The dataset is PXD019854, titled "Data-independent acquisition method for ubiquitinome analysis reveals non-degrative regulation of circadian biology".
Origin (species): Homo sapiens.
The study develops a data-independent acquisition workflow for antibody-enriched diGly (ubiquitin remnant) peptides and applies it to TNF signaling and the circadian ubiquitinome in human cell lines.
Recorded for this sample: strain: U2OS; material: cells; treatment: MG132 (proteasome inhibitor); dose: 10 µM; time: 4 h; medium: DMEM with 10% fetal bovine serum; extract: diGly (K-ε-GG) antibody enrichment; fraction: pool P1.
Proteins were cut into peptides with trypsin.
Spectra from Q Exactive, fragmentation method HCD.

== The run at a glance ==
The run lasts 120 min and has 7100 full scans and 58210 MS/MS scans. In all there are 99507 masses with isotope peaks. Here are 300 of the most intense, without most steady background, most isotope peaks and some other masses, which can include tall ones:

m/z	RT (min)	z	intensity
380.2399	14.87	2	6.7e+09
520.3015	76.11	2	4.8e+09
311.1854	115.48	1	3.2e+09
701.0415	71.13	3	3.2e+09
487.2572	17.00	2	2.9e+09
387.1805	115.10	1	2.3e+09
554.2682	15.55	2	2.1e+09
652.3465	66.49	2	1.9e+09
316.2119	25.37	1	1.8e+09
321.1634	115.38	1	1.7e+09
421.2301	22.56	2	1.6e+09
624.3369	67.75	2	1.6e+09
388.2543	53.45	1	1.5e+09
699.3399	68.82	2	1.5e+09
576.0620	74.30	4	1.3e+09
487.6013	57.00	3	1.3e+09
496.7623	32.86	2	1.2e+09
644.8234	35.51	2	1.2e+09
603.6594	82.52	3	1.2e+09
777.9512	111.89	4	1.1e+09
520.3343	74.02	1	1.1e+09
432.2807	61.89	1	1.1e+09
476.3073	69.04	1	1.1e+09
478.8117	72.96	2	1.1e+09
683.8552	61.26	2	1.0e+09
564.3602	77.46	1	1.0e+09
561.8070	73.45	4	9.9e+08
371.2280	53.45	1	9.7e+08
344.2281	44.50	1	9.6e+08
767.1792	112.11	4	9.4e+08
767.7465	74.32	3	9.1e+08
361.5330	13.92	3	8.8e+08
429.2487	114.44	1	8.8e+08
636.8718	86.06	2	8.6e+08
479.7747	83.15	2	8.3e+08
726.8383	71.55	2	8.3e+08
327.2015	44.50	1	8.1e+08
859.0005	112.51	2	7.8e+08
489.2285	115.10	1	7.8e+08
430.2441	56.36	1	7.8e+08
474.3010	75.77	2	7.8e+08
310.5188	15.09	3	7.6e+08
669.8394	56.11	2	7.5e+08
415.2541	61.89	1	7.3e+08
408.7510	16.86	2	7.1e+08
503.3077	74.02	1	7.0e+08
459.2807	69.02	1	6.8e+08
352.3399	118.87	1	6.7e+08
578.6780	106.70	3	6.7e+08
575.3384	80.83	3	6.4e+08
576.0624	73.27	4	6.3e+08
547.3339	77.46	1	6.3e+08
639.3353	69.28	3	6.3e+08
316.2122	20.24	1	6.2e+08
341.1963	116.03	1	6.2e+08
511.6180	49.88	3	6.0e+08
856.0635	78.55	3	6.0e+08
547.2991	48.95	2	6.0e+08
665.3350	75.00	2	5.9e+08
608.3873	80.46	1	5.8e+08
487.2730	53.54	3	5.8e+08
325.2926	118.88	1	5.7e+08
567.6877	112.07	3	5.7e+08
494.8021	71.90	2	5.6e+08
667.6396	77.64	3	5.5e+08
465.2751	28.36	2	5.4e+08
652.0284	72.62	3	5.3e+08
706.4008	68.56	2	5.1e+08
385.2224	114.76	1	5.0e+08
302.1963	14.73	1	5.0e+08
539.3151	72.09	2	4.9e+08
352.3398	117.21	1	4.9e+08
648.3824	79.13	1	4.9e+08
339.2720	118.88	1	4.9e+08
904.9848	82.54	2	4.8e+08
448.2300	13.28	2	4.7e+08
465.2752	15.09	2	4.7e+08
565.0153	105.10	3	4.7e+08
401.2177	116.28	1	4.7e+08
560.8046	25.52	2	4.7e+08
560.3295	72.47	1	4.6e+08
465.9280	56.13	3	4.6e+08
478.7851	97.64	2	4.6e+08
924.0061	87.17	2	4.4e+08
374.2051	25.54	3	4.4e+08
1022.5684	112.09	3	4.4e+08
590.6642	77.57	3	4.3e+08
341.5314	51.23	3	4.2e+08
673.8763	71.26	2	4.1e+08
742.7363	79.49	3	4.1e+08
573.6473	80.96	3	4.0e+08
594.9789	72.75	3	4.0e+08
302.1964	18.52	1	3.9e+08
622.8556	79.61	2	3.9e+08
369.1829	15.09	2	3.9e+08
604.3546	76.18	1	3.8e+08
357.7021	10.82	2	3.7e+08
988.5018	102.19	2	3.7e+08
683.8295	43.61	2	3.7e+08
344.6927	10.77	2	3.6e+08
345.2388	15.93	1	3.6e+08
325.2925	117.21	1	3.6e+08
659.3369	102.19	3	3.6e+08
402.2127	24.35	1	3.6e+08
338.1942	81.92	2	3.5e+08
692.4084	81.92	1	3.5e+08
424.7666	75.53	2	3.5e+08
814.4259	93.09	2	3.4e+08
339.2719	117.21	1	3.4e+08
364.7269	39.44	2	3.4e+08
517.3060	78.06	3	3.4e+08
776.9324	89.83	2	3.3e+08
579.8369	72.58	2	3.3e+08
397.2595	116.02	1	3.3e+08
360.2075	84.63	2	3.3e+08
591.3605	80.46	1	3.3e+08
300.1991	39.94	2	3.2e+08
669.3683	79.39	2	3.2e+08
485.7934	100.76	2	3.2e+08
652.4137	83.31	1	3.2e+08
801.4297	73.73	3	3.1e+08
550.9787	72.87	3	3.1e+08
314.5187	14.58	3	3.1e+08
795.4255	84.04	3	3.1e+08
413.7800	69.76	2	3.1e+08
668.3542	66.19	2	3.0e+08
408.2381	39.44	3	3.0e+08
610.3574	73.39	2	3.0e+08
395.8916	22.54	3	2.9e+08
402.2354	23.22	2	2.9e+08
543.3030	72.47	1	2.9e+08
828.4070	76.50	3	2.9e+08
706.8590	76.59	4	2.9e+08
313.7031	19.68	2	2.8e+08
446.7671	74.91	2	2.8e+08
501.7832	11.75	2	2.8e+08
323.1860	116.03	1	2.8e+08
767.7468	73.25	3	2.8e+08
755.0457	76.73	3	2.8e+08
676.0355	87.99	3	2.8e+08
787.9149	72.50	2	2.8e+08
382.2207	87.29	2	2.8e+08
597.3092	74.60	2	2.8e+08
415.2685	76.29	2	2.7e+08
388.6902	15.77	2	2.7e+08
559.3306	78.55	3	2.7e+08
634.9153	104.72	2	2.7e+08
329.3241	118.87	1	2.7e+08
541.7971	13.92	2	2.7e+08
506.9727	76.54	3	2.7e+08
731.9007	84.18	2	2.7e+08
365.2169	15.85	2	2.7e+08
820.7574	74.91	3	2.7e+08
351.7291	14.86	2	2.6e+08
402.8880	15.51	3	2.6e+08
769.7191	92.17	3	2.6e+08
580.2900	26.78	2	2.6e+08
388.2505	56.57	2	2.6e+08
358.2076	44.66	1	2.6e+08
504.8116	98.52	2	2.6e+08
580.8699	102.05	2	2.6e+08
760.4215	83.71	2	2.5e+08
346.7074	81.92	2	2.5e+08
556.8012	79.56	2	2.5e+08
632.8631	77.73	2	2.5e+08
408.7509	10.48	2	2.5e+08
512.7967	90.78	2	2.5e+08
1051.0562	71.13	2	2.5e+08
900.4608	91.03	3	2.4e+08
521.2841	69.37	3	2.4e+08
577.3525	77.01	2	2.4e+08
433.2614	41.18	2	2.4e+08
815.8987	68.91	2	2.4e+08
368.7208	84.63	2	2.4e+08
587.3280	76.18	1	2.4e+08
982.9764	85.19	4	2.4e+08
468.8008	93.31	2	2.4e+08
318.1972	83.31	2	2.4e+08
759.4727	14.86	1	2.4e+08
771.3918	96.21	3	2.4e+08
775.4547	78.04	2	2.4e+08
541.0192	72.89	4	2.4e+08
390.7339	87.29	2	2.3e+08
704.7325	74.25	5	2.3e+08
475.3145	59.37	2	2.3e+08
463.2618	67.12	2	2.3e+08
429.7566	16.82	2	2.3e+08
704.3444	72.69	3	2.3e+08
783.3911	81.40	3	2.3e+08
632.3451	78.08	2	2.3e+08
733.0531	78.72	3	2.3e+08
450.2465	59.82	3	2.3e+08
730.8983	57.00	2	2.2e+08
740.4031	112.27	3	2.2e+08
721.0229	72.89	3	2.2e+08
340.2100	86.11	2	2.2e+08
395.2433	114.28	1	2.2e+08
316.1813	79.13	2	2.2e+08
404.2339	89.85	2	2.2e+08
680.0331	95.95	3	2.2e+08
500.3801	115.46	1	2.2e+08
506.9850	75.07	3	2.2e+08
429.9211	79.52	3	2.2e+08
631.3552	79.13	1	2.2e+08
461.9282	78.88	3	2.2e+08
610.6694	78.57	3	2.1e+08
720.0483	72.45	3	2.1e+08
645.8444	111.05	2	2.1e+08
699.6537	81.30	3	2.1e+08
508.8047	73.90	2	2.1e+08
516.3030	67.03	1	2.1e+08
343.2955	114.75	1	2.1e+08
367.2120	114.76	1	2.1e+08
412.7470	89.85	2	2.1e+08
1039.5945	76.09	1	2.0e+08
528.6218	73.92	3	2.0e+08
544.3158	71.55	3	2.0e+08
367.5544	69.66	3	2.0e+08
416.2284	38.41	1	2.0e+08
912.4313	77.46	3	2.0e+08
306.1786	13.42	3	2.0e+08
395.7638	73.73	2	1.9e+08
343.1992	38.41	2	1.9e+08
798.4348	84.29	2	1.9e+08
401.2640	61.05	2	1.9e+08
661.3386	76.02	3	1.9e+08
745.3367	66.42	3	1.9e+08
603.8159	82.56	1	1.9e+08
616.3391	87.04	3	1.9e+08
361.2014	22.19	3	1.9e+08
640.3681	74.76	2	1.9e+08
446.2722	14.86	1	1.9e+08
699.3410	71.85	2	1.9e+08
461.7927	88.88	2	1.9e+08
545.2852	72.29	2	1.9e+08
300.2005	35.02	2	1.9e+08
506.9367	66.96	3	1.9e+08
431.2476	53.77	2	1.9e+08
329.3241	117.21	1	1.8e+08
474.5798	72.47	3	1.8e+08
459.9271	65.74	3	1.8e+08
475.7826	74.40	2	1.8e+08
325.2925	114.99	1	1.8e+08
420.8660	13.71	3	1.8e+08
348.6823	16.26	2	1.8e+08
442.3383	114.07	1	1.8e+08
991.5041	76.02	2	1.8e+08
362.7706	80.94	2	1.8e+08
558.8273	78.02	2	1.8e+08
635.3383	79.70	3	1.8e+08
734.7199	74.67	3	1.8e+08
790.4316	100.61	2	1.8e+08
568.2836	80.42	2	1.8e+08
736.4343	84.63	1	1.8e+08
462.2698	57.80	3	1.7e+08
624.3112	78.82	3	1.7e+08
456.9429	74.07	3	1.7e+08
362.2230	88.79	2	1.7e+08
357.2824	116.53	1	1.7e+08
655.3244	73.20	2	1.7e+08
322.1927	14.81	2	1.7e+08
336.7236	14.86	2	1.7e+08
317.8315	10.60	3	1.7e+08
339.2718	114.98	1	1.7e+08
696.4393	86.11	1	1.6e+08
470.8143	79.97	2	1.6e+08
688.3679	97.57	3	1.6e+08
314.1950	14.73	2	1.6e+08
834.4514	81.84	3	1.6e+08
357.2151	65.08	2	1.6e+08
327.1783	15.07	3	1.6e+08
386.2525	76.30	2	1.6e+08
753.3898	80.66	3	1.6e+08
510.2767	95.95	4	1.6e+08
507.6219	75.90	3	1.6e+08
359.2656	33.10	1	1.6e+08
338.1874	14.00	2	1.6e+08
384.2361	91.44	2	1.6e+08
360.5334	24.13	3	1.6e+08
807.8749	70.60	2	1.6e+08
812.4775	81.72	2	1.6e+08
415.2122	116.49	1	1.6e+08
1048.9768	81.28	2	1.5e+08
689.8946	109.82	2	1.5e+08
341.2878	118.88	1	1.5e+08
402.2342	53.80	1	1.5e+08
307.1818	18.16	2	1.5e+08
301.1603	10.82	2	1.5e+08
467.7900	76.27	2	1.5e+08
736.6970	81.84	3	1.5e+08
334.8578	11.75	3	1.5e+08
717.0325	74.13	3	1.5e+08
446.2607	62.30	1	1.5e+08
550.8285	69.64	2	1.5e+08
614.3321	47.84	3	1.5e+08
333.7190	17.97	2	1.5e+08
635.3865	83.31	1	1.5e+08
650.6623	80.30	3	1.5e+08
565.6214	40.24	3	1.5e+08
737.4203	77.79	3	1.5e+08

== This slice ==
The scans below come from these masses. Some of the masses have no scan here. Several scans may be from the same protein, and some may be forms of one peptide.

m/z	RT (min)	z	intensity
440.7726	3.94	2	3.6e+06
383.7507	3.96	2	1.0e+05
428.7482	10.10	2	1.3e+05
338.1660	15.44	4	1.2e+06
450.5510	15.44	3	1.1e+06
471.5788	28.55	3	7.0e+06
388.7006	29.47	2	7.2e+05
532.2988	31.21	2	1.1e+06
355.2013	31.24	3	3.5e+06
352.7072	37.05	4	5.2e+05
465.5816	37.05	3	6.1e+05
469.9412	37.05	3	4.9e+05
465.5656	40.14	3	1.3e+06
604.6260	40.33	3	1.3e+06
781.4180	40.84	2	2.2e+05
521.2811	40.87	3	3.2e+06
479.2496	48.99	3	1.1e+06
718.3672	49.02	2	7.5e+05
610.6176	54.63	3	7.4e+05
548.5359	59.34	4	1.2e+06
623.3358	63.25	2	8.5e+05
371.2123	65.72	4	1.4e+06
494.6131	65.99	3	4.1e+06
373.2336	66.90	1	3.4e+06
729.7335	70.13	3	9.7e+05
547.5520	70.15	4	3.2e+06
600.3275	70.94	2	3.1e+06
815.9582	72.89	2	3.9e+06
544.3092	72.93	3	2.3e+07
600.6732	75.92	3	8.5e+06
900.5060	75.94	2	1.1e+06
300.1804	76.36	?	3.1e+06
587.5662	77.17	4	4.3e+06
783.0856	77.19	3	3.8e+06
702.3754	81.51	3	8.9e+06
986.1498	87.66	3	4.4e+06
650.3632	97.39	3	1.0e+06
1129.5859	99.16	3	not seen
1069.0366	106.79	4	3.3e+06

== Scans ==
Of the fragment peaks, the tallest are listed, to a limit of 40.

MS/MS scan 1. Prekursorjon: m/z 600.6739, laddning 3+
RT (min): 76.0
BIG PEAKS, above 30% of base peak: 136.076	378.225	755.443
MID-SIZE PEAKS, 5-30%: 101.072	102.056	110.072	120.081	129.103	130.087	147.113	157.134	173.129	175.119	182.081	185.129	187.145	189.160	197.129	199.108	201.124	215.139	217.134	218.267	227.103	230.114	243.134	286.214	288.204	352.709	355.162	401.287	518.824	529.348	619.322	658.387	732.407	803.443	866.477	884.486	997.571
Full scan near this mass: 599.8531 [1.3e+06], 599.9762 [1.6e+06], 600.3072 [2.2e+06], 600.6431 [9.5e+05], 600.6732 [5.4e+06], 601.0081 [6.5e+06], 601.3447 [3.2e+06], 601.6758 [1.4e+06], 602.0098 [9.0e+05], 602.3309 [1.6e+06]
Assignment: FK[GG]TQIALEPEQILR
Estimated confidence: almost certain, 99%
Source protein: Programmed cell death protein 2 (PDCD2, Q16342)
Interpreted peaks:
ion	m/z
y1	175.119
y2	288.204
y3	401.287
y4	529.348
y5	658.387
y6	755.443
y6++	378.225
y7	884.486
y8	997.571
b4	619.322
b5	732.407
b6	803.443
y7-H2O	866.477
internal-IA-CO	157.134
internal-IA	185.129
internal-EP-CO	199.108
internal-LE-CO	215.139
internal-EP	227.103
internal-TQ	230.114
internal-LE	243.134
internal-PEQ	355.162
Imm-Q	101.072
Imm-E	102.056
Imm-F	120.081

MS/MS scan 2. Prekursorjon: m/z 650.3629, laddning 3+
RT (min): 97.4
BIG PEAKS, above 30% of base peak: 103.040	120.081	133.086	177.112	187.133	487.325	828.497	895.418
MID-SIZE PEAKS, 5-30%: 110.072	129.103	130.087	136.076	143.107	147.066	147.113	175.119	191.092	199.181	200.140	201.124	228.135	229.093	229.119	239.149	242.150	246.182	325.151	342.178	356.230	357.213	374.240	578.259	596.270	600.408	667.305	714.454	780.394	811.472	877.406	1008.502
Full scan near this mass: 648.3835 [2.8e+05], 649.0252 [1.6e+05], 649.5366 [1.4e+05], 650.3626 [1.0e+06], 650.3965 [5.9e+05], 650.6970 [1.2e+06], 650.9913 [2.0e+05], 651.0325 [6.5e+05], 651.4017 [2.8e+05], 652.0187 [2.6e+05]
Assignment: EISHEAIDLINNLLQVK
Estimated confidence: almost certain, 99%
Source protein: Serine/threonine-protein kinase D1 (PRKD1, Q15139)
Interpreted peaks:
ion	m/z
y1	147.113
y2	246.182
y3	374.240
y4	487.325
y5	600.408
y6	714.454
y7	828.497
b5	596.270
b6	667.305
b7	780.394
b8	895.418
b9	1008.502
y1-H2O	129.103
y1-NH3	130.087
y3-H2O	356.230
y3-NH3	357.213
y7-NH3	811.472
b5-H2O	578.259
b6-H2O++	325.151
b8-H2O	877.406
internal-IN-CO	200.140
internal-IS	201.124
internal-IN	228.135
internal-NN	229.093
internal-ID	229.119
internal-LQ	242.150
internal-INN	342.178
Imm-H	110.072

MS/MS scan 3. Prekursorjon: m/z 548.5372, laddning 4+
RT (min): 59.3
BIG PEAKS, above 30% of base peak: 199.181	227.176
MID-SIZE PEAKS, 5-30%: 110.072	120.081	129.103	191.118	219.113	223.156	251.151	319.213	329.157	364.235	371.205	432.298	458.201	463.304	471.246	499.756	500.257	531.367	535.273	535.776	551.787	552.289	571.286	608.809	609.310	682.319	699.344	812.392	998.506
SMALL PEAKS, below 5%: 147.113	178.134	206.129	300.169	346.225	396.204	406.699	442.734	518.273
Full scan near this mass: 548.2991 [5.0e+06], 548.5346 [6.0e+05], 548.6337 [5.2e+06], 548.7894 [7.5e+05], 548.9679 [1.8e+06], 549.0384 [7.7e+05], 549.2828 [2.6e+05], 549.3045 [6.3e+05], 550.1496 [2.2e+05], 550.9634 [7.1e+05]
Assignment: LLPAGHSVSGSLLM[Oxidation]PGHEASSK
Estimated confidence: about even, 60%
Source protein: Neugrin (NGRN, Q9NPE2), if the peptide is right
Interpreted peaks:
ion	m/z
y1	147.113
y8	812.392
y8++	406.699
b2	227.176
y1-H2O	129.103
a2	199.181
Imm-H	110.072

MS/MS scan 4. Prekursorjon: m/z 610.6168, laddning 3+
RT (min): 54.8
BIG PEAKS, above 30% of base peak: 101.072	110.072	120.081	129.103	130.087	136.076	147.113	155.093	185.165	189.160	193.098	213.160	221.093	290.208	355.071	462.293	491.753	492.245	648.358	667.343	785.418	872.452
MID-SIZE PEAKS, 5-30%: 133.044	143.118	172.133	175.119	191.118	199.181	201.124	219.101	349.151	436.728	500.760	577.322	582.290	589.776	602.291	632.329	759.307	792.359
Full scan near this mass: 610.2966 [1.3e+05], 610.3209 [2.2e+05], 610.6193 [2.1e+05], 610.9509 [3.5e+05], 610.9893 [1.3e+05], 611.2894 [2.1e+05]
Assignment: FAK[GG]YDLDAC[Carbamidomethyl]DIQEK
Estimated confidence: about even, 60%
Source protein: Cyclin-G-associated kinase (GAK, O14976), if the peptide is right
Interpreted peaks:
ion	m/z
y1	147.113
y5	632.329
y6	792.359
y1-H2O	129.103
y1-NH3	130.087
a2	191.118
Imm-Q	101.072
Imm-F	120.081
Imm-C(cam)	133.044
Imm-Y	136.076

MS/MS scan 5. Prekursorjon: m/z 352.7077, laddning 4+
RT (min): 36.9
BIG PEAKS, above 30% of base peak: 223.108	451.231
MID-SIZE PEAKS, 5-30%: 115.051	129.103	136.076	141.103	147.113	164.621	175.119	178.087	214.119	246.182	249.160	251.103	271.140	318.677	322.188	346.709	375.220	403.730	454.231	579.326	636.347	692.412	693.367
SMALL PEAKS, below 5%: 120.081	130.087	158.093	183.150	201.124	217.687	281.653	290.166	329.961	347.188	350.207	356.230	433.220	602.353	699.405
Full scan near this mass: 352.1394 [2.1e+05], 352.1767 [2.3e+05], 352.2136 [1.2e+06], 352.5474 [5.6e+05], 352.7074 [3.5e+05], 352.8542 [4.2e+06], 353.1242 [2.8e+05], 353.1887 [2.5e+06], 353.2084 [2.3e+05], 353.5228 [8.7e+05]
Assignment: VTAVEVGK[GG]HVVR
Estimated confidence: about even, 60%
Source protein: ATPase MORC2 (MORC2, Q9Y6X9), if the peptide is right
Interpreted peaks:
ion	m/z
y1	175.119
b2	201.124
y1-NH3	158.093
y3-NH3	356.230

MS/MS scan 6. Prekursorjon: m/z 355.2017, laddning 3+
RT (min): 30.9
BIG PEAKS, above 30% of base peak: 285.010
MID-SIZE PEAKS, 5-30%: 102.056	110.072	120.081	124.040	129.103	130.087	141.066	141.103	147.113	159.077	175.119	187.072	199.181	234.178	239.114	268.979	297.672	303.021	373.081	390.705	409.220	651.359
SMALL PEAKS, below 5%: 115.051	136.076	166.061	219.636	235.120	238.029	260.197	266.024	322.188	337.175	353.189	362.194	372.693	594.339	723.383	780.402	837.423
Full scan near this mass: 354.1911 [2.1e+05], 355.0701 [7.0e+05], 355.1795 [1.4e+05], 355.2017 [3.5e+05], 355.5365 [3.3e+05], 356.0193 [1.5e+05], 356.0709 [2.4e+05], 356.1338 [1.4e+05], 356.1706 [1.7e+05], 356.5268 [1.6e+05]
Assignment: IIGEK[GG]SFR
Estimated confidence: almost certain, 99%
Source protein: Serine/threonine-protein kinase D1 (PRKD1, Q15139) (or a close relative)
Interpreted peaks:
ion	m/z
y1	175.119
y2	322.188
y3	409.220
y4	651.359
y5	780.402
y5++	390.705
y6	837.423
a2	199.181
Imm-E	102.056
Imm-F	120.081

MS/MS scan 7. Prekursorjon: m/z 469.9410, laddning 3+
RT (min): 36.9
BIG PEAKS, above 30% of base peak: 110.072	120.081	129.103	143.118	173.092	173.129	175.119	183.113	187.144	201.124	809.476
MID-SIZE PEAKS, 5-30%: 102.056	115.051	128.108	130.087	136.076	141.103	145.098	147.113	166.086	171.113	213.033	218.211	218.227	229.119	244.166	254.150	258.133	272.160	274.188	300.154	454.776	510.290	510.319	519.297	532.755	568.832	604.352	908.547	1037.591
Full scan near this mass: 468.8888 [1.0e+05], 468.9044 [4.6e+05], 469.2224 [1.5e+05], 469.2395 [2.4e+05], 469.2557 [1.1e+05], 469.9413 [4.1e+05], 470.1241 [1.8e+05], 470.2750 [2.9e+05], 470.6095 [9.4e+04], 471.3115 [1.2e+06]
Assignment: VTAVEVGK[GG]HVVR
Estimated confidence: almost certain, 99%
Source protein: ATPase MORC2 (MORC2, Q9Y6X9)
Interpreted peaks:
ion	m/z
y1	175.119
y2	274.188
y4	510.319
y6	809.476
y7	908.547
y7++	454.776
y8	1037.591
y8++	519.297
y9++	568.832
y10++	604.352
b2	201.124
b3	272.160
y8-H2O++	510.290
b2-H2O	183.113
b3-H2O	254.150
a2	173.129
a3	244.166
internal-AV-CO	143.118
internal-TA-CO	145.098
internal-AV	171.113
internal-TA	173.092
internal-VE	229.119
internal-AVE	300.154
Imm-E	102.056
Imm-H	110.072

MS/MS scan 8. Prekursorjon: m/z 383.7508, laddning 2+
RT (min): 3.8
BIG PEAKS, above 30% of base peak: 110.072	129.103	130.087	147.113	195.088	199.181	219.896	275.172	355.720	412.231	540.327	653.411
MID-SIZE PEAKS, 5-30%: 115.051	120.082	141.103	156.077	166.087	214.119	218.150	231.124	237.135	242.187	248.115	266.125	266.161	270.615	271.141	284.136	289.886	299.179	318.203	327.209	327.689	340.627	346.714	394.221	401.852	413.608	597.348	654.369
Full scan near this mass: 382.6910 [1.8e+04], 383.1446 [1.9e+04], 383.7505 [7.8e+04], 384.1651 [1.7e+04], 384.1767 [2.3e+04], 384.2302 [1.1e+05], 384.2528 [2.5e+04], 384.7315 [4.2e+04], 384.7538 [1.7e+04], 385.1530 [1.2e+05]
Assignment: ILKHGAK
Estimated confidence: highly likely, 95%
Source protein: Myosin regulatory light polypeptide 9 (MYL9, P24844) (or a close relative)
Interpreted peaks:
ion	m/z
y1	147.113
y2	218.150
y3	275.172
y4	412.231
y5	540.327
y6	653.411
y6++	327.209
y1-H2O	129.103
y1-NH3	130.087
y4-H2O	394.221
a2	199.181
internal-HG	195.088
internal-LK	242.187
internal-HGA	266.125
internal-KH	266.161
Imm-H	110.072

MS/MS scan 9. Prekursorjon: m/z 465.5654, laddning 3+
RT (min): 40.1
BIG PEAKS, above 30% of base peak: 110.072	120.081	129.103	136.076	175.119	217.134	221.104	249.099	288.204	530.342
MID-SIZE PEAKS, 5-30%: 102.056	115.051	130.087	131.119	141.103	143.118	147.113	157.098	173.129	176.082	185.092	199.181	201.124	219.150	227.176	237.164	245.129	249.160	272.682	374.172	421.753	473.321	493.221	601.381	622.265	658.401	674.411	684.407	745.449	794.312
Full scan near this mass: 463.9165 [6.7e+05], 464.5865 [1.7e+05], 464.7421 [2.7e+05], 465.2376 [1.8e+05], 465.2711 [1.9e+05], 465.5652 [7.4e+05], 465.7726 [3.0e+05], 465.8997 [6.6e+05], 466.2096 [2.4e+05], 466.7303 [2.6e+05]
Assignment: [Gln->pyro-Glu]-QHPFEDGAK[GG]LR
Estimated confidence: almost certain, 99%
Source protein: Cyclin-G-associated kinase (GAK, O14976)
Interpreted peaks:
ion	m/z
y1	175.119
y2	288.204
y3	530.342
y4	601.381
y5	658.401
b2	249.099
b4	493.221
b5	622.265
b7	794.312
a2	221.104
internal-PF-CO	217.134
internal-PF	245.129
internal-PFE	374.172
Imm-E	102.056
Imm-H	110.072
Imm-F	120.081

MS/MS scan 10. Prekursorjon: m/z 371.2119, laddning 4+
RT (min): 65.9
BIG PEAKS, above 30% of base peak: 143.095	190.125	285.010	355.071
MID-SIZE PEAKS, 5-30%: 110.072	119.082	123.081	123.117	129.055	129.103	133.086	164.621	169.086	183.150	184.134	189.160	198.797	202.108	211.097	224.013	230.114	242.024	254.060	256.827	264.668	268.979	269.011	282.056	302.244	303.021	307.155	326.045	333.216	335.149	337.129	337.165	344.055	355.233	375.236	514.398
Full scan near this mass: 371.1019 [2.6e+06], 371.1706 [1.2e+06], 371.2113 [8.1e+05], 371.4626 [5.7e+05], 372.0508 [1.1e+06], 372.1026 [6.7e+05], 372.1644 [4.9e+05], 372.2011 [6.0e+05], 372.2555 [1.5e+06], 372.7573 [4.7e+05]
Assignment: K[GG]LPIQEFHLSR
Estimated confidence: about even, 60%
Source protein: Flap endonuclease 1 (FEN1, P39748), if the peptide is right
Interpreted peaks:
ion	m/z
y3	375.236
Imm-H	110.072

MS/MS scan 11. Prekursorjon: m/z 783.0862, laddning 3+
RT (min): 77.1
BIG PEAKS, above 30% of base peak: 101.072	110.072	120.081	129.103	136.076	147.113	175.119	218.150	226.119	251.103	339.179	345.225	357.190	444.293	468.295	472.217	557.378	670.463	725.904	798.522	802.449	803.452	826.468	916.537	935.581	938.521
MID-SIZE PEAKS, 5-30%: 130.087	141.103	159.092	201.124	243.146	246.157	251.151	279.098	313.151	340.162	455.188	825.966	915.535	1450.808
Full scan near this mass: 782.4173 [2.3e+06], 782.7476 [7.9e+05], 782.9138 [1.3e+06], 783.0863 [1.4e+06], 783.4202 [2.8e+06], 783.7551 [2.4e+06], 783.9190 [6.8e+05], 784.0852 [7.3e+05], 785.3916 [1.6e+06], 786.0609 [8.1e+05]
Assignment: K[GG]NDPQSITADDLHQLLVVAR
Estimated confidence: almost certain, 99%
Source protein: Mini-chromosome maintenance complex-binding protein (MCMBP, Q9BTE3)
Interpreted peaks:
ion	m/z
y1	175.119
y2	246.157
y3	345.225
y4	444.293
y5	557.378
y6	670.463
y7	798.522
y8	935.581
y8++	468.295
y13	1450.808
y13++	725.904
y15++	825.966
y17++	938.521
b2	357.190
b3	472.217
b2-H2O	339.179
b2-NH3	340.162
b3-NH3	455.188
internal-SI	201.124
internal-PQ	226.119
internal-LH	251.151
internal-PQS	313.151
Imm-Q	101.072
Imm-H	110.072
y15++ 13C	826.468

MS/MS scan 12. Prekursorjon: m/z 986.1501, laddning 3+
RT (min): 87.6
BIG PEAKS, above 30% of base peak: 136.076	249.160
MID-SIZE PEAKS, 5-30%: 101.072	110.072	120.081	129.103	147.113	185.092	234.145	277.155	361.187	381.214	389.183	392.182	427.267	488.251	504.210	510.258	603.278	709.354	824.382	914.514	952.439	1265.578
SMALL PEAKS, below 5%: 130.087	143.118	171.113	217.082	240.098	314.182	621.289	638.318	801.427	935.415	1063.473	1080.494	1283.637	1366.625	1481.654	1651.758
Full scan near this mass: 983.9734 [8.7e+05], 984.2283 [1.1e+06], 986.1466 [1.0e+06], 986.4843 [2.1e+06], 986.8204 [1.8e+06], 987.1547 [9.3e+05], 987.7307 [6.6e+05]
Assignment: YIDPSGFVK[GG]ALGLDTGQQQDAQEFSK
Estimated confidence: almost certain, 99%
Source protein: Ubiquitin carboxyl-terminal hydrolase 48 (USP48, Q86UV5)
Interpreted peaks:
ion	m/z
y1	147.113
y2	234.145
y3	381.214
y4	510.258
y5	638.318
y6	709.354
y7	824.382
y8	952.439
y9	1080.494
y11	1265.578
y12	1366.625
y13	1481.654
y15	1651.758
b2	277.155
b3	392.182
y1-H2O	129.103
y1-NH3	130.087
y5-NH3	621.289
y8-NH3	935.415
y9-NH3	1063.473
a2	249.160
internal-LG-CO	143.118
internal-LG	171.113
internal-PS	185.092
internal-DT	217.082
internal-K[GG]A	314.182
internal-PSGF	389.183
internal-K[GG]AL	427.267
internal-PSGFV	488.251
Imm-Q	101.072
Imm-F	120.081
Imm-Y	136.076

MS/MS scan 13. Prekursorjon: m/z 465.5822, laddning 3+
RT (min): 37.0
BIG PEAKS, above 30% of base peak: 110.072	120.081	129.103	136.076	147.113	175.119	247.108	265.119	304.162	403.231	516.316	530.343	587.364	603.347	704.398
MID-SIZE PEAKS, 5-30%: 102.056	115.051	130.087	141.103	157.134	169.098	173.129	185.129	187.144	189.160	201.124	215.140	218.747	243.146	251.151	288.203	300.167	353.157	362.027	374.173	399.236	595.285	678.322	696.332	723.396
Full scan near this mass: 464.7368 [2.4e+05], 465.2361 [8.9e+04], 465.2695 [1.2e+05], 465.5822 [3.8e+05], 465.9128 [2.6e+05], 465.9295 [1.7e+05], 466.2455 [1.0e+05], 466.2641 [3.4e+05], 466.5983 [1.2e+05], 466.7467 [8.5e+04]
Assignment: EYVGK[GG]TSLVER
Estimated confidence: almost certain, 99%
Source protein: Ras-related protein Rab-24 (RAB24, Q969Q5)
Interpreted peaks:
ion	m/z
y1	175.119
y2	304.162
y3	403.231
y4	516.316
y5	603.347
y6	704.398
b3-H2O	374.173
a1	102.056
a2	265.119
internal-VGK[GG]	399.236
Imm-Y	136.076

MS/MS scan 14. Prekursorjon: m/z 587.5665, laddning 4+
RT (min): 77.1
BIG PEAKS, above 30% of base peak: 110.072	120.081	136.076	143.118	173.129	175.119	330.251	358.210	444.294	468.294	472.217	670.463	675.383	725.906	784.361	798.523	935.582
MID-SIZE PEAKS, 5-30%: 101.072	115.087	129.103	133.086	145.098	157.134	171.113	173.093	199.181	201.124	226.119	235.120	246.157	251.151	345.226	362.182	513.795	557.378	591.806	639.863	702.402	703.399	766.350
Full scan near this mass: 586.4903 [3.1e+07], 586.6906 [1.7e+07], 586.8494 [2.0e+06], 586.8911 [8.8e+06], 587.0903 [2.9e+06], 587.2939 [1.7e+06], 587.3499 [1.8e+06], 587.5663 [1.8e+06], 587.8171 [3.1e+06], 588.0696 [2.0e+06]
The same neutral mass as scan 11, in a different charge state and at about the same time. Shared peaks include scan 11's y3, y4, y5, y6, y7, y8, y8++ and y13++.
Assignment: K[GG]NDPQSITADDLHQLLVVAR
Estimated confidence: almost certain, 99%
Source protein: Mini-chromosome maintenance complex-binding protein (MCMBP, Q9BTE3)
Interpreted peaks:
ion	m/z
y1	175.119
y2	246.157
y3	345.226
y4	444.294
y5	557.378
y6	670.463
y7	798.523
y8	935.582
y8++	468.294
y11++	639.863
y12++	675.383
y13++	725.906
b3	472.217
b6	784.361
b6-H2O	766.350
internal-VA-CO	143.118
internal-TA-CO	145.098
internal-VA	171.113
internal-TA	173.093
internal-SI-CO	173.129
internal-SI	201.124
internal-PQ	226.119
internal-LH	251.151
Imm-Q	101.072
Imm-H	110.072

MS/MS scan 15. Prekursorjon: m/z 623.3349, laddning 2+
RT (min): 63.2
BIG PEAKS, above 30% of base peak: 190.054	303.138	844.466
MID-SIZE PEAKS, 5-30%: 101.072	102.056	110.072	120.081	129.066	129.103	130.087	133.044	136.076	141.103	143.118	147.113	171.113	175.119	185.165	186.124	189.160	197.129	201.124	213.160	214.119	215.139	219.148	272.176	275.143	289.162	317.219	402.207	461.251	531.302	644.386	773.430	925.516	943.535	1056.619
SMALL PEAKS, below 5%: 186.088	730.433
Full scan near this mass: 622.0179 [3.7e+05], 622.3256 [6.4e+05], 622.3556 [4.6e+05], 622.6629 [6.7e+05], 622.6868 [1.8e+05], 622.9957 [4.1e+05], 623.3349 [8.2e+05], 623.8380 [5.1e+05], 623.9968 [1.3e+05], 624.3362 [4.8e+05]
Assignment: [Acetyl]-M[Oxidation]IVAEIK[GG]NR
Estimated confidence: almost certain, 99%
Source protein: N-alpha-acetyltransferase 60 (NAA60, Q9H7X0)
Interpreted peaks:
ion	m/z
y1	175.119
y2	289.162
y3	531.302
y4	644.386
y5	773.430
y6	844.466
y7	943.535
y8	1056.619
b1	190.054
b2	303.138
b3	402.207
y7-H2O	925.516
a2	275.143
internal-VA-CO	143.118
internal-VA	171.113
internal-IV-CO	185.165
internal-IV	213.160
Imm-E	102.056

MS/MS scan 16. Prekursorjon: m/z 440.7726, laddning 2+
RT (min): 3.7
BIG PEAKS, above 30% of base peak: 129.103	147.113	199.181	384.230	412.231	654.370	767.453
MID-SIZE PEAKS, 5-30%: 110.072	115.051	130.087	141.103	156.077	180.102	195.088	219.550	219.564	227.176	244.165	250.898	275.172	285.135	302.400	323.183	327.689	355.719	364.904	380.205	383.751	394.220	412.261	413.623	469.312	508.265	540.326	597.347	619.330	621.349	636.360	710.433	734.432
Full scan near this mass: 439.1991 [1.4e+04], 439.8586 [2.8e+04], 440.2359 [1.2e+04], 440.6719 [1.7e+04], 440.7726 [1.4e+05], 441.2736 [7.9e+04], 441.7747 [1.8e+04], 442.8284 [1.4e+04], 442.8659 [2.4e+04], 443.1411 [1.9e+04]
Against scan 8, the neutral mass is about 114.04 Da heavier. The peaks in common include scan 8's y1, y3 and y4. Moved by the same mass, divided by the ion's charge: that scan's y5 to 654.370, y6 to 767.453, y6++ to 384.230.
Assignment: ILK[GG]HGAK
Estimated confidence: almost certain, 99%
Source protein: Myosin regulatory light polypeptide 9 (MYL9, P24844) (or a close relative)
Interpreted peaks:
ion	m/z
y1	147.113
y3	275.172
y4	412.231
y5	654.370
y5++	327.689
y6	767.453
y6++	384.230
b2	227.176
b3	469.312
b6	734.432
y1-H2O	129.103
y1-NH3	130.087
y4-H2O	394.220
a2	199.181
internal-HG	195.088
internal-K[GG]H	380.205
internal-K[GG]HGA	508.265
Imm-H	110.072

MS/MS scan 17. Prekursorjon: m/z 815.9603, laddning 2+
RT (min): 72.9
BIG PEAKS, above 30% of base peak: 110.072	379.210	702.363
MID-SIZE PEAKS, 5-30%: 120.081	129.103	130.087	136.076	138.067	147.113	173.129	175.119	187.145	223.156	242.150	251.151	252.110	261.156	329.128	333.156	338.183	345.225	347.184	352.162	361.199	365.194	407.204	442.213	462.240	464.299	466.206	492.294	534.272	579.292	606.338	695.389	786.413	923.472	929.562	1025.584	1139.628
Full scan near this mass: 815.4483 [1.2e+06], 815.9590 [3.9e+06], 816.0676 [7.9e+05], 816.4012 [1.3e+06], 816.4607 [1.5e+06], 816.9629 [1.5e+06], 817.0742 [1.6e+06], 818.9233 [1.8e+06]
Assignment: LQHINPLLPAC[Carbamidomethyl]LNK
Estimated confidence: almost certain, 99%
Source protein: Mini-chromosome maintenance complex-binding protein (MCMBP, Q9BTE3)
Interpreted peaks:
ion	m/z
y1	147.113
y2	261.156
y4	534.272
y6	702.363
y9	1025.584
y10	1139.628
y12++	695.389
b2	242.150
b3	379.210
b4	492.294
b5	606.338
b8	929.562
y1-H2O	129.103
y1-NH3	130.087
b3-H2O	361.199
a4	464.299
internal-HI-CO	223.156
internal-HI	251.151
internal-PAC[Carbamidomethyl]	329.128
internal-HIN	365.194
internal-LPAC[Carbamidomethyl]	442.213
Imm-H	110.072

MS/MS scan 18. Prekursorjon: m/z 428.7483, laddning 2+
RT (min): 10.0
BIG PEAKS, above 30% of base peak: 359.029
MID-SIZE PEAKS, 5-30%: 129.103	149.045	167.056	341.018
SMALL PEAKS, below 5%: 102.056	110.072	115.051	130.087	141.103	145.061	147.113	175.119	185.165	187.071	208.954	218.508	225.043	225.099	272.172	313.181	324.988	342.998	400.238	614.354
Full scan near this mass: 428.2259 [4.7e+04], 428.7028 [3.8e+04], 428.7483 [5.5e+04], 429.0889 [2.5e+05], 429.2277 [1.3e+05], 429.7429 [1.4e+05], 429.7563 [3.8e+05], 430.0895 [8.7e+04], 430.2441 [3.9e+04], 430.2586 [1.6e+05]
Assignment: unassigned

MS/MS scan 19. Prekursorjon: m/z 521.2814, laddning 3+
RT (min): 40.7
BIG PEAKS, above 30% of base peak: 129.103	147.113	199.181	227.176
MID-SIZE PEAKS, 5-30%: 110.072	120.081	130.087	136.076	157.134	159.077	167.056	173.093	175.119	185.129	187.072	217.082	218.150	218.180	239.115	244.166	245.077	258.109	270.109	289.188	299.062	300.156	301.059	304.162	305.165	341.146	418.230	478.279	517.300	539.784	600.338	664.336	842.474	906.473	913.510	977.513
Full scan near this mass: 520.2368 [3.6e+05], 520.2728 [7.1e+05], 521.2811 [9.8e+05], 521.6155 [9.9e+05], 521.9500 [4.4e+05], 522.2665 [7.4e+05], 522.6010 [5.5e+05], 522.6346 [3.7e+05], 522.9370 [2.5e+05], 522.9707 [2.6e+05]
Assignment: ILADATAK[GG]M[Oxidation]VEAAK
Estimated confidence: almost certain, 99%
Source protein: Talin-1 (TLN1, Q9Y490)
Interpreted peaks:
ion	m/z
y1	147.113
y2	218.150
y3	289.188
y4	418.230
y5	517.300
y6	664.336
y7	906.473
y8	977.513
y9++	539.784
b2	227.176
y1-H2O	129.103
y1-NH3	130.087
y6-CH4SO	600.338
y7-CH4SO	842.474
y8-CH4SO	913.510
a2	199.181
internal-LA-CO	157.134
internal-AD-CO	159.077
internal-AT	173.093
internal-LA	185.129
internal-AD	187.072
internal-ADA	258.109
internal-LAD	300.156

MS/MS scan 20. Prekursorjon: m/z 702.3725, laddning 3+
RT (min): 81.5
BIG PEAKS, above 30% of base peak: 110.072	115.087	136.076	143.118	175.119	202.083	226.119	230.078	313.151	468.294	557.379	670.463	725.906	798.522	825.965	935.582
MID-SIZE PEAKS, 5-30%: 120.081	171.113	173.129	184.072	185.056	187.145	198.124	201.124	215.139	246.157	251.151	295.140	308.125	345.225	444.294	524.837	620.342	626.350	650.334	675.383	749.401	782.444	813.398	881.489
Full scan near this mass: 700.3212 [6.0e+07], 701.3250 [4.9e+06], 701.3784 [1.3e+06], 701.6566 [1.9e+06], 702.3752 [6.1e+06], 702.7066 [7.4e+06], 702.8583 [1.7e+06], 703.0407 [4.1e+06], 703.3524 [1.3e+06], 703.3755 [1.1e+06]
Compared with scan 11, this peptide measures about 242.14 Da lighter. Recurring here: scan 11's y4, y5, y6, y7, y8, y8++, y13++ and y15++. Shifted by that mass: that scan's b3 to 230.078 (b2 here).
Assignment: NDPQSITADDLHQLLVVAR
Estimated confidence: almost certain, 99%
Source protein: Mini-chromosome maintenance complex-binding protein (MCMBP, Q9BTE3)
Interpreted peaks:
ion	m/z
y1	175.119
y2	246.157
y3	345.225
y4	444.294
y5	557.379
y6	670.463
y7	798.522
y8	935.582
y8++	468.294
y9++	524.837
y12++	675.383
y13++	725.906
y14++	782.444
y15++	825.965
b2	230.078
y16-NH3++	881.489
a2	202.083
internal-VA-CO	143.118
internal-VA	171.113
internal-SI-CO	173.129
internal-IT-CO	187.145
internal-PQ-CO	198.124
internal-SI	201.124
internal-IT	215.139
internal-PQ	226.119
internal-LH	251.151
internal-PQS-H2O	295.140
internal-PQS	313.151
Imm-H	110.072

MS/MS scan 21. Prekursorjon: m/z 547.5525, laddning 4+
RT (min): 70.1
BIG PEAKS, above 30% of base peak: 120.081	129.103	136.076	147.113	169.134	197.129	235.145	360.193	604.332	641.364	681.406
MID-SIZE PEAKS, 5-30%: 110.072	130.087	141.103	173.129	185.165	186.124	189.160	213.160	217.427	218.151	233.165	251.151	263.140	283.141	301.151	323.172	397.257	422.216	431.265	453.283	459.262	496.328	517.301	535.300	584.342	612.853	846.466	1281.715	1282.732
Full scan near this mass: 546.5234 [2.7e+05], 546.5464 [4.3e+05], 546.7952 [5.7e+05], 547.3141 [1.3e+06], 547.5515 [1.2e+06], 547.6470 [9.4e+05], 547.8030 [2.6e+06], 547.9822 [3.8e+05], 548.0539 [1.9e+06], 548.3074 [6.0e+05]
Assignment: PVYVFDGKPPQLK[GG]SGELAK
Estimated confidence: almost certain, 98%
Source protein: Flap endonuclease 1 (FEN1, P39748)
Interpreted peaks:
ion	m/z
y1	147.113
y2	218.151
y5	517.301
y6	604.332
y7	846.466
y11	1281.715
y11++	641.364
b2	197.129
b3	360.193
b4	459.262
y1-H2O	129.103
y1-NH3	130.087
y9-H2O++	535.300
a2	169.134
a4	431.265
internal-GK	186.124
internal-VY-CO	235.145
internal-VY	263.140
internal-DGK	301.151
internal-PPQ	323.172
Imm-F	120.081
Imm-Y	136.076

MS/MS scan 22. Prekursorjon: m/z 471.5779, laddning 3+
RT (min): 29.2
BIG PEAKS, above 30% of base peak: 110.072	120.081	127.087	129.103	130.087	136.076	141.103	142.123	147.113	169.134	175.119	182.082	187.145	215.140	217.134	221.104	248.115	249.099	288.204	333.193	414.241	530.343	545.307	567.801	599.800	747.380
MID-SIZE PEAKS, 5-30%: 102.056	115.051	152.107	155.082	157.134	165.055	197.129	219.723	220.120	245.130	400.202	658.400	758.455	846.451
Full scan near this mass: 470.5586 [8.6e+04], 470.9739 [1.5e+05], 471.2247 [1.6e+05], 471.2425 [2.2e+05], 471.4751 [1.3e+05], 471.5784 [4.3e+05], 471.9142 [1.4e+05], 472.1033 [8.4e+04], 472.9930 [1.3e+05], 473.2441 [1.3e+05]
Assignment: QHPFEDGAK[GG]LR with an M+1 precursor
Estimated confidence: more likely than not, 70%
Source protein: Cyclin-G-associated kinase (GAK, O14976), if the peptide is right
Interpreted peaks:
ion	m/z
y1	175.119
y2	288.204
y3	530.343
y5	658.400
b2-H2O	248.115
b2-NH3	249.099
Imm-E	102.056
Imm-H	110.072
Imm-F	120.081

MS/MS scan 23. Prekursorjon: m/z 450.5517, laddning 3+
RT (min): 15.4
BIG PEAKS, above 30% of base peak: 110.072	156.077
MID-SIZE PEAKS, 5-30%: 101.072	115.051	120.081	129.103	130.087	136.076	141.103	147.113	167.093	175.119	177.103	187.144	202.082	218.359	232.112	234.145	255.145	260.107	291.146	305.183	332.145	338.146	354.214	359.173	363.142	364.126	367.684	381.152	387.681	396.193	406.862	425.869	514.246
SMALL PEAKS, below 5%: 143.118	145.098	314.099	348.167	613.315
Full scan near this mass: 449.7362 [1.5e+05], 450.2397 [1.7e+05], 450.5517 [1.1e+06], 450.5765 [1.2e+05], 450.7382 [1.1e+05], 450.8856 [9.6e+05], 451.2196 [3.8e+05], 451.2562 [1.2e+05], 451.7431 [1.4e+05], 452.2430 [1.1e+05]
Assignment: QDHK[GG]NVC[Carbamidomethyl]VVH
Estimated confidence: almost certain, 99%
Source protein: Cyclin-G-associated kinase (GAK, O14976)
Interpreted peaks:
ion	m/z
y1	156.077
y2	255.145
y3	354.214
y4	514.246
y5	613.315
b3	381.152
b3-H2O	363.142
b3-NH3	364.126
a1	101.072
internal-VC[Carbamidomethyl]-CO	232.112
internal-VC[Carbamidomethyl]	260.107
internal-VC[Carbamidomethyl]V	359.173
Imm-H	110.072

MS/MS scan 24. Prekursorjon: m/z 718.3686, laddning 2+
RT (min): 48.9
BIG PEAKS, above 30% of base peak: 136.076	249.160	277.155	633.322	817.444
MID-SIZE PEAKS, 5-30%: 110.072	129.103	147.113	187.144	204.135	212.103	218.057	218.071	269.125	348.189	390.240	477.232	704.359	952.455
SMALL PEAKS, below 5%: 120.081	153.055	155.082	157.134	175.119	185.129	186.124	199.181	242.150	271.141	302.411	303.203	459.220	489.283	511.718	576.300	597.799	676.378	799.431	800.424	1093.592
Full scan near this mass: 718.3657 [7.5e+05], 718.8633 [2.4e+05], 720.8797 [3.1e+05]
Assignment: AAVK[GG]GSDGFWVGK
Estimated confidence: highly likely, 90%
Source protein: Ubiquitin carboxyl-terminal hydrolase 48 (USP48, Q86UV5)
Interpreted peaks:
ion	m/z
y1	147.113
y2	204.135
y3	303.203
y4	489.283
y9	952.455
y10++	597.799
b3	242.150
y1-H2O	129.103
y2-H2O	186.124
Imm-F	120.081

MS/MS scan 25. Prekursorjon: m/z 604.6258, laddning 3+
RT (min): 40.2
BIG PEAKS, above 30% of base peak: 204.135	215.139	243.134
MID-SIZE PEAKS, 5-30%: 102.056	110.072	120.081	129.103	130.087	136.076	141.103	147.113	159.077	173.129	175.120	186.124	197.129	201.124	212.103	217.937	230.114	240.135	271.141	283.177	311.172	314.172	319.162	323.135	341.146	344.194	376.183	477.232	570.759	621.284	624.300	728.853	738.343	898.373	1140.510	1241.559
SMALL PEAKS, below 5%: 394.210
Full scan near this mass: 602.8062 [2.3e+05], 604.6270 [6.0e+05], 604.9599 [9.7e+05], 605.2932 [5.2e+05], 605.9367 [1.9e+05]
Assignment: LEAGTVTK[GG]C[Carbamidomethyl]NFTGDGK
Estimated confidence: almost certain, 99%
Source protein: Arpin (ARPIN, Q7Z6K5)
Interpreted peaks:
ion	m/z
y1	147.113
y2	204.135
y3	319.162
y4	376.183
y5	477.232
y6	624.300
y7	738.343
y8	898.373
y9	1140.510
y9++	570.759
y10	1241.559
y10++	621.284
b2	243.134
b3	314.172
y1-H2O	129.103
y1-NH3	130.087
y2-H2O	186.124
y5-H2O++	230.114
a2	215.139
internal-GT	159.077
internal-TV-CO	173.129
internal-TV	201.124
internal-TK[GG]	344.194
Imm-E	102.056
Imm-F	120.081

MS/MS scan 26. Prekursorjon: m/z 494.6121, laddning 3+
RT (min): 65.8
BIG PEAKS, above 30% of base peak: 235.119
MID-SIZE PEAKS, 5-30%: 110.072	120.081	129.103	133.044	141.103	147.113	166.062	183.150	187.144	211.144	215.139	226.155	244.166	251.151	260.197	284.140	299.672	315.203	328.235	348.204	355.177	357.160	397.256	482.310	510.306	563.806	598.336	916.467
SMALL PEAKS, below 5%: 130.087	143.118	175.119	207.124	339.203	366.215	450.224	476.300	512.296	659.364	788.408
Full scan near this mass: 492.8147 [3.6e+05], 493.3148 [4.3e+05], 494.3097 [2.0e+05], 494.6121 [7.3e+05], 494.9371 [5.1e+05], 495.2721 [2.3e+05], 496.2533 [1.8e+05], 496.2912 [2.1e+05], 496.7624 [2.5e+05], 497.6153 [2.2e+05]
Assignment: K[GG]LPIQEFHLSR
Estimated confidence: almost certain, 99%
Source protein: Flap endonuclease 1 (FEN1, P39748)
Interpreted peaks:
ion	m/z
y1	175.119
y4	512.296
y5	659.364
y6	788.408
y7	916.467
y9++	563.806
y7-NH3++	450.224
b2-NH3	339.203
a2	328.235
Imm-H	110.072
Imm-F	120.081

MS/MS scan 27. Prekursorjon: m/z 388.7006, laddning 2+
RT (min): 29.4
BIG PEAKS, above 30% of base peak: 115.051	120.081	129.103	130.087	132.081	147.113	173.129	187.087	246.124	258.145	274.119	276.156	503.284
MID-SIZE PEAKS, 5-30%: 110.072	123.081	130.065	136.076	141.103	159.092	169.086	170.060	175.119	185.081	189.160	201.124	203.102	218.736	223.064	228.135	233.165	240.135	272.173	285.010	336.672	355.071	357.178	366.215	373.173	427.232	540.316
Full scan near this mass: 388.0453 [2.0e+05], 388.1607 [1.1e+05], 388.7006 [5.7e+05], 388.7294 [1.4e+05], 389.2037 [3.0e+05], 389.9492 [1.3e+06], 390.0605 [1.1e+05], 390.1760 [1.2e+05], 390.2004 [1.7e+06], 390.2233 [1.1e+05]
Assignment: not identified

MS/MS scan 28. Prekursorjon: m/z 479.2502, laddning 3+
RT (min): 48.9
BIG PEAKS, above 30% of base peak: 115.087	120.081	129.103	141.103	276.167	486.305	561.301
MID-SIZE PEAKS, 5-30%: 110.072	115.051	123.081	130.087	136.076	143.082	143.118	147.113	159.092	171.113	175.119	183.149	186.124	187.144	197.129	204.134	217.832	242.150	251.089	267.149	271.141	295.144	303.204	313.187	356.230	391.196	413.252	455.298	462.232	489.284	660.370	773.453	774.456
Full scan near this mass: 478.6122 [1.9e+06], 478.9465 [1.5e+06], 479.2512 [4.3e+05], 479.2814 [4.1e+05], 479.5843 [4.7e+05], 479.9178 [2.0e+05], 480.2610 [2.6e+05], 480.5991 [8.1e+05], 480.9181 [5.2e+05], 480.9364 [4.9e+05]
Same neutral mass as scan 24, at another charge and at about the same time. Shared peaks include scan 24's b3, y1, y2, y3 and y4.
Assignment: AAVK[GG]GSDGFWVGK
Estimated confidence: almost certain, 99%
Source protein: Ubiquitin carboxyl-terminal hydrolase 48 (USP48, Q86UV5)
Interpreted peaks:
ion	m/z
y1	147.113
y2	204.134
y3	303.204
y4	489.284
b2	143.082
b3	242.150
y1-H2O	129.103
y1-NH3	130.087
y2-H2O	186.124
a2	115.087
internal-AVK[GG]	413.252
Imm-F	120.081
Imm-W	159.092

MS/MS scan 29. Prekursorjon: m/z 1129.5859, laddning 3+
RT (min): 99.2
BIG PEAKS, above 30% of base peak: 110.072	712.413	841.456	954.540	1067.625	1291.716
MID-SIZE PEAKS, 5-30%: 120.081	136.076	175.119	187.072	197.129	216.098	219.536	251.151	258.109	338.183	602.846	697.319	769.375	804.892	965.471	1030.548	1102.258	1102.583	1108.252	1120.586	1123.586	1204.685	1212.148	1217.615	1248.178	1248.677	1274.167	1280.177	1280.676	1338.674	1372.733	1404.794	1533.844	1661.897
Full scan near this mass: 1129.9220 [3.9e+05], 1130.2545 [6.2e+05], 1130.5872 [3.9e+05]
Assignment: EGISQEALHTQM[Oxidation]LTAVQEISHLIEPLANAAR
Estimated confidence: highly likely, 90%
Source protein: Talin-1 (TLN1, Q9Y490)
Interpreted peaks:
ion	m/z
y1	175.119
y7	712.413
y8	841.456
y9	954.540
y10	1067.625
y11	1204.685
y11++	602.846
y12	1291.716
y13	1404.794
y14	1533.844
y15	1661.897
y23++	1280.177
b2	187.072
b9	965.471
y23-CH4SO++	1248.178
b7-H2O	697.319
b14-H2O++	769.375
b15-H2O++	804.892
parent-CH4SO+++	1108.252
parent-H2O+++	1123.586
internal-SQ	216.098
internal-LH	251.151
internal-QE	258.109
internal-ISH	338.183
Imm-H	110.072
y23-CH4SO++ 13C	1248.677
y23++ 13C	1280.676

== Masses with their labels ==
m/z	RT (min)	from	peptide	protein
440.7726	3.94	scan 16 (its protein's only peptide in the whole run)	ILK[GG]HGAK	MYL9 (or a close relative) (rests on one peptide)
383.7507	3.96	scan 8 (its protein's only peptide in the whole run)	ILKHGAK	MYL9 (or a close relative) (rests on one peptide)
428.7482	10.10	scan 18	unlabelled	-
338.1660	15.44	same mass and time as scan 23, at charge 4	QDHK[GG]NVC[Carbamidomethyl]VVH	GAK
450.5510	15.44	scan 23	QDHK[GG]NVC[Carbamidomethyl]VVH	GAK
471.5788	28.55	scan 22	QHPFEDGAK[GG]LR with an M+1 precursor (uncertain)	GAK, if the peptide is right
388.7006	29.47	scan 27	unlabelled	-
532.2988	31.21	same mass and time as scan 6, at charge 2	IIGEK[GG]SFR	PRKD1 (or a close relative)
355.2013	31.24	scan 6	IIGEK[GG]SFR	PRKD1 (or a close relative)
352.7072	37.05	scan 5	VTAVEVGK[GG]HVVR (uncertain)	MORC2, if the peptide is right
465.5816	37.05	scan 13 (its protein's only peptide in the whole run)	EYVGK[GG]TSLVER	RAB24 (rests on one peptide)
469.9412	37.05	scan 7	VTAVEVGK[GG]HVVR	MORC2
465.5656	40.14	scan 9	[Gln->pyro-Glu]-QHPFEDGAK[GG]LR	GAK
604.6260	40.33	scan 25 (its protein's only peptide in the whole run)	LEAGTVTK[GG]C[Carbamidomethyl]NFTGDGK	ARPIN (rests on one peptide)
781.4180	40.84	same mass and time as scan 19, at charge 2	ILADATAK[GG]M[Oxidation]VEAAK	TLN1
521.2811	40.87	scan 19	ILADATAK[GG]M[Oxidation]VEAAK	TLN1
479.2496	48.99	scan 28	AAVK[GG]GSDGFWVGK	USP48
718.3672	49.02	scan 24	AAVK[GG]GSDGFWVGK	USP48
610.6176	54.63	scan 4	FAK[GG]YDLDAC[Carbamidomethyl]DIQEK (uncertain)	GAK, if the peptide is right
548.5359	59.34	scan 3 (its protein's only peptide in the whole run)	LLPAGHSVSGSLLM[Oxidation]PGHEASSK (uncertain)	NGRN, if the peptide is right (rests on one peptide)
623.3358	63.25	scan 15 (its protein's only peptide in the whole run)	[Acetyl]-M[Oxidation]IVAEIK[GG]NR	NAA60 (rests on one peptide)
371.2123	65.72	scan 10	K[GG]LPIQEFHLSR (uncertain)	FEN1, if the peptide is right
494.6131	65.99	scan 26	K[GG]LPIQEFHLSR	FEN1
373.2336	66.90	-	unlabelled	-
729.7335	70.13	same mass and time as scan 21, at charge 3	PVYVFDGKPPQLK[GG]SGELAK	FEN1
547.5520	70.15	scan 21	PVYVFDGKPPQLK[GG]SGELAK	FEN1
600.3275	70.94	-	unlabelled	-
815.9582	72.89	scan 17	LQHINPLLPAC[Carbamidomethyl]LNK	MCMBP
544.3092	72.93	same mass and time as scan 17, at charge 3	LQHINPLLPAC[Carbamidomethyl]LNK	MCMBP
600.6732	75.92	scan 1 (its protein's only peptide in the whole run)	FK[GG]TQIALEPEQILR	PDCD2 (rests on one peptide)
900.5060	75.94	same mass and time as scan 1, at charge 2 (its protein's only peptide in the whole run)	FK[GG]TQIALEPEQILR	PDCD2 (rests on one peptide)
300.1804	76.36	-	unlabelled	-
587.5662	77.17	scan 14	K[GG]NDPQSITADDLHQLLVVAR	MCMBP
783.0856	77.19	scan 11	K[GG]NDPQSITADDLHQLLVVAR	MCMBP
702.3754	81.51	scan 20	NDPQSITADDLHQLLVVAR	MCMBP
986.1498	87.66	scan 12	YIDPSGFVK[GG]ALGLDTGQQQDAQEFSK	USP48
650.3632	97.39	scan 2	EISHEAIDLINNLLQVK	PRKD1
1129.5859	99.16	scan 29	EGISQEALHTQM[Oxidation]LTAVQEISHLIEPLANAAR	TLN1
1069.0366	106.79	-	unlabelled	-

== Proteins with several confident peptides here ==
- Scans 2 and 6: 2 peptides of Serine/threonine-protein kinase D1 (PRKD1, Q15139). These scans cover residues 733-740 and 807-823 of its 912 residues. 1 of the peptides could also come from a close relative.
- Scans 9 and 23: 2 peptides of Cyclin-G-associated kinase (GAK, O14976). These scans cover residues 260-270 and 498-507 of its 1311 residues. Scans 4 and 22 may belong here too.
- Scans 11, 14, 17 and 20: 3 peptides of Mini-chromosome maintenance complex-binding protein (MCMBP, Q9BTE3). These scans cover residues 315-328 and 582-601 of its 642 residues.
- Scans 12, 24 and 28: 2 peptides of Ubiquitin carboxyl-terminal hydrolase 48 (USP48, Q86UV5). These scans cover residues 162-187 and 584-596 of its 1035 residues.
- Scans 19 and 29: 2 peptides of Talin-1 (TLN1, Q9Y490). These scans cover residues 862-875 and 1691-1721 of its 2541 residues.
- Scans 21 and 26: 2 peptides of Flap endonuclease 1 (FEN1, P39748). These scans cover residues 81-99 and 201-211 of its 380 residues. Scan 10 may belong here too.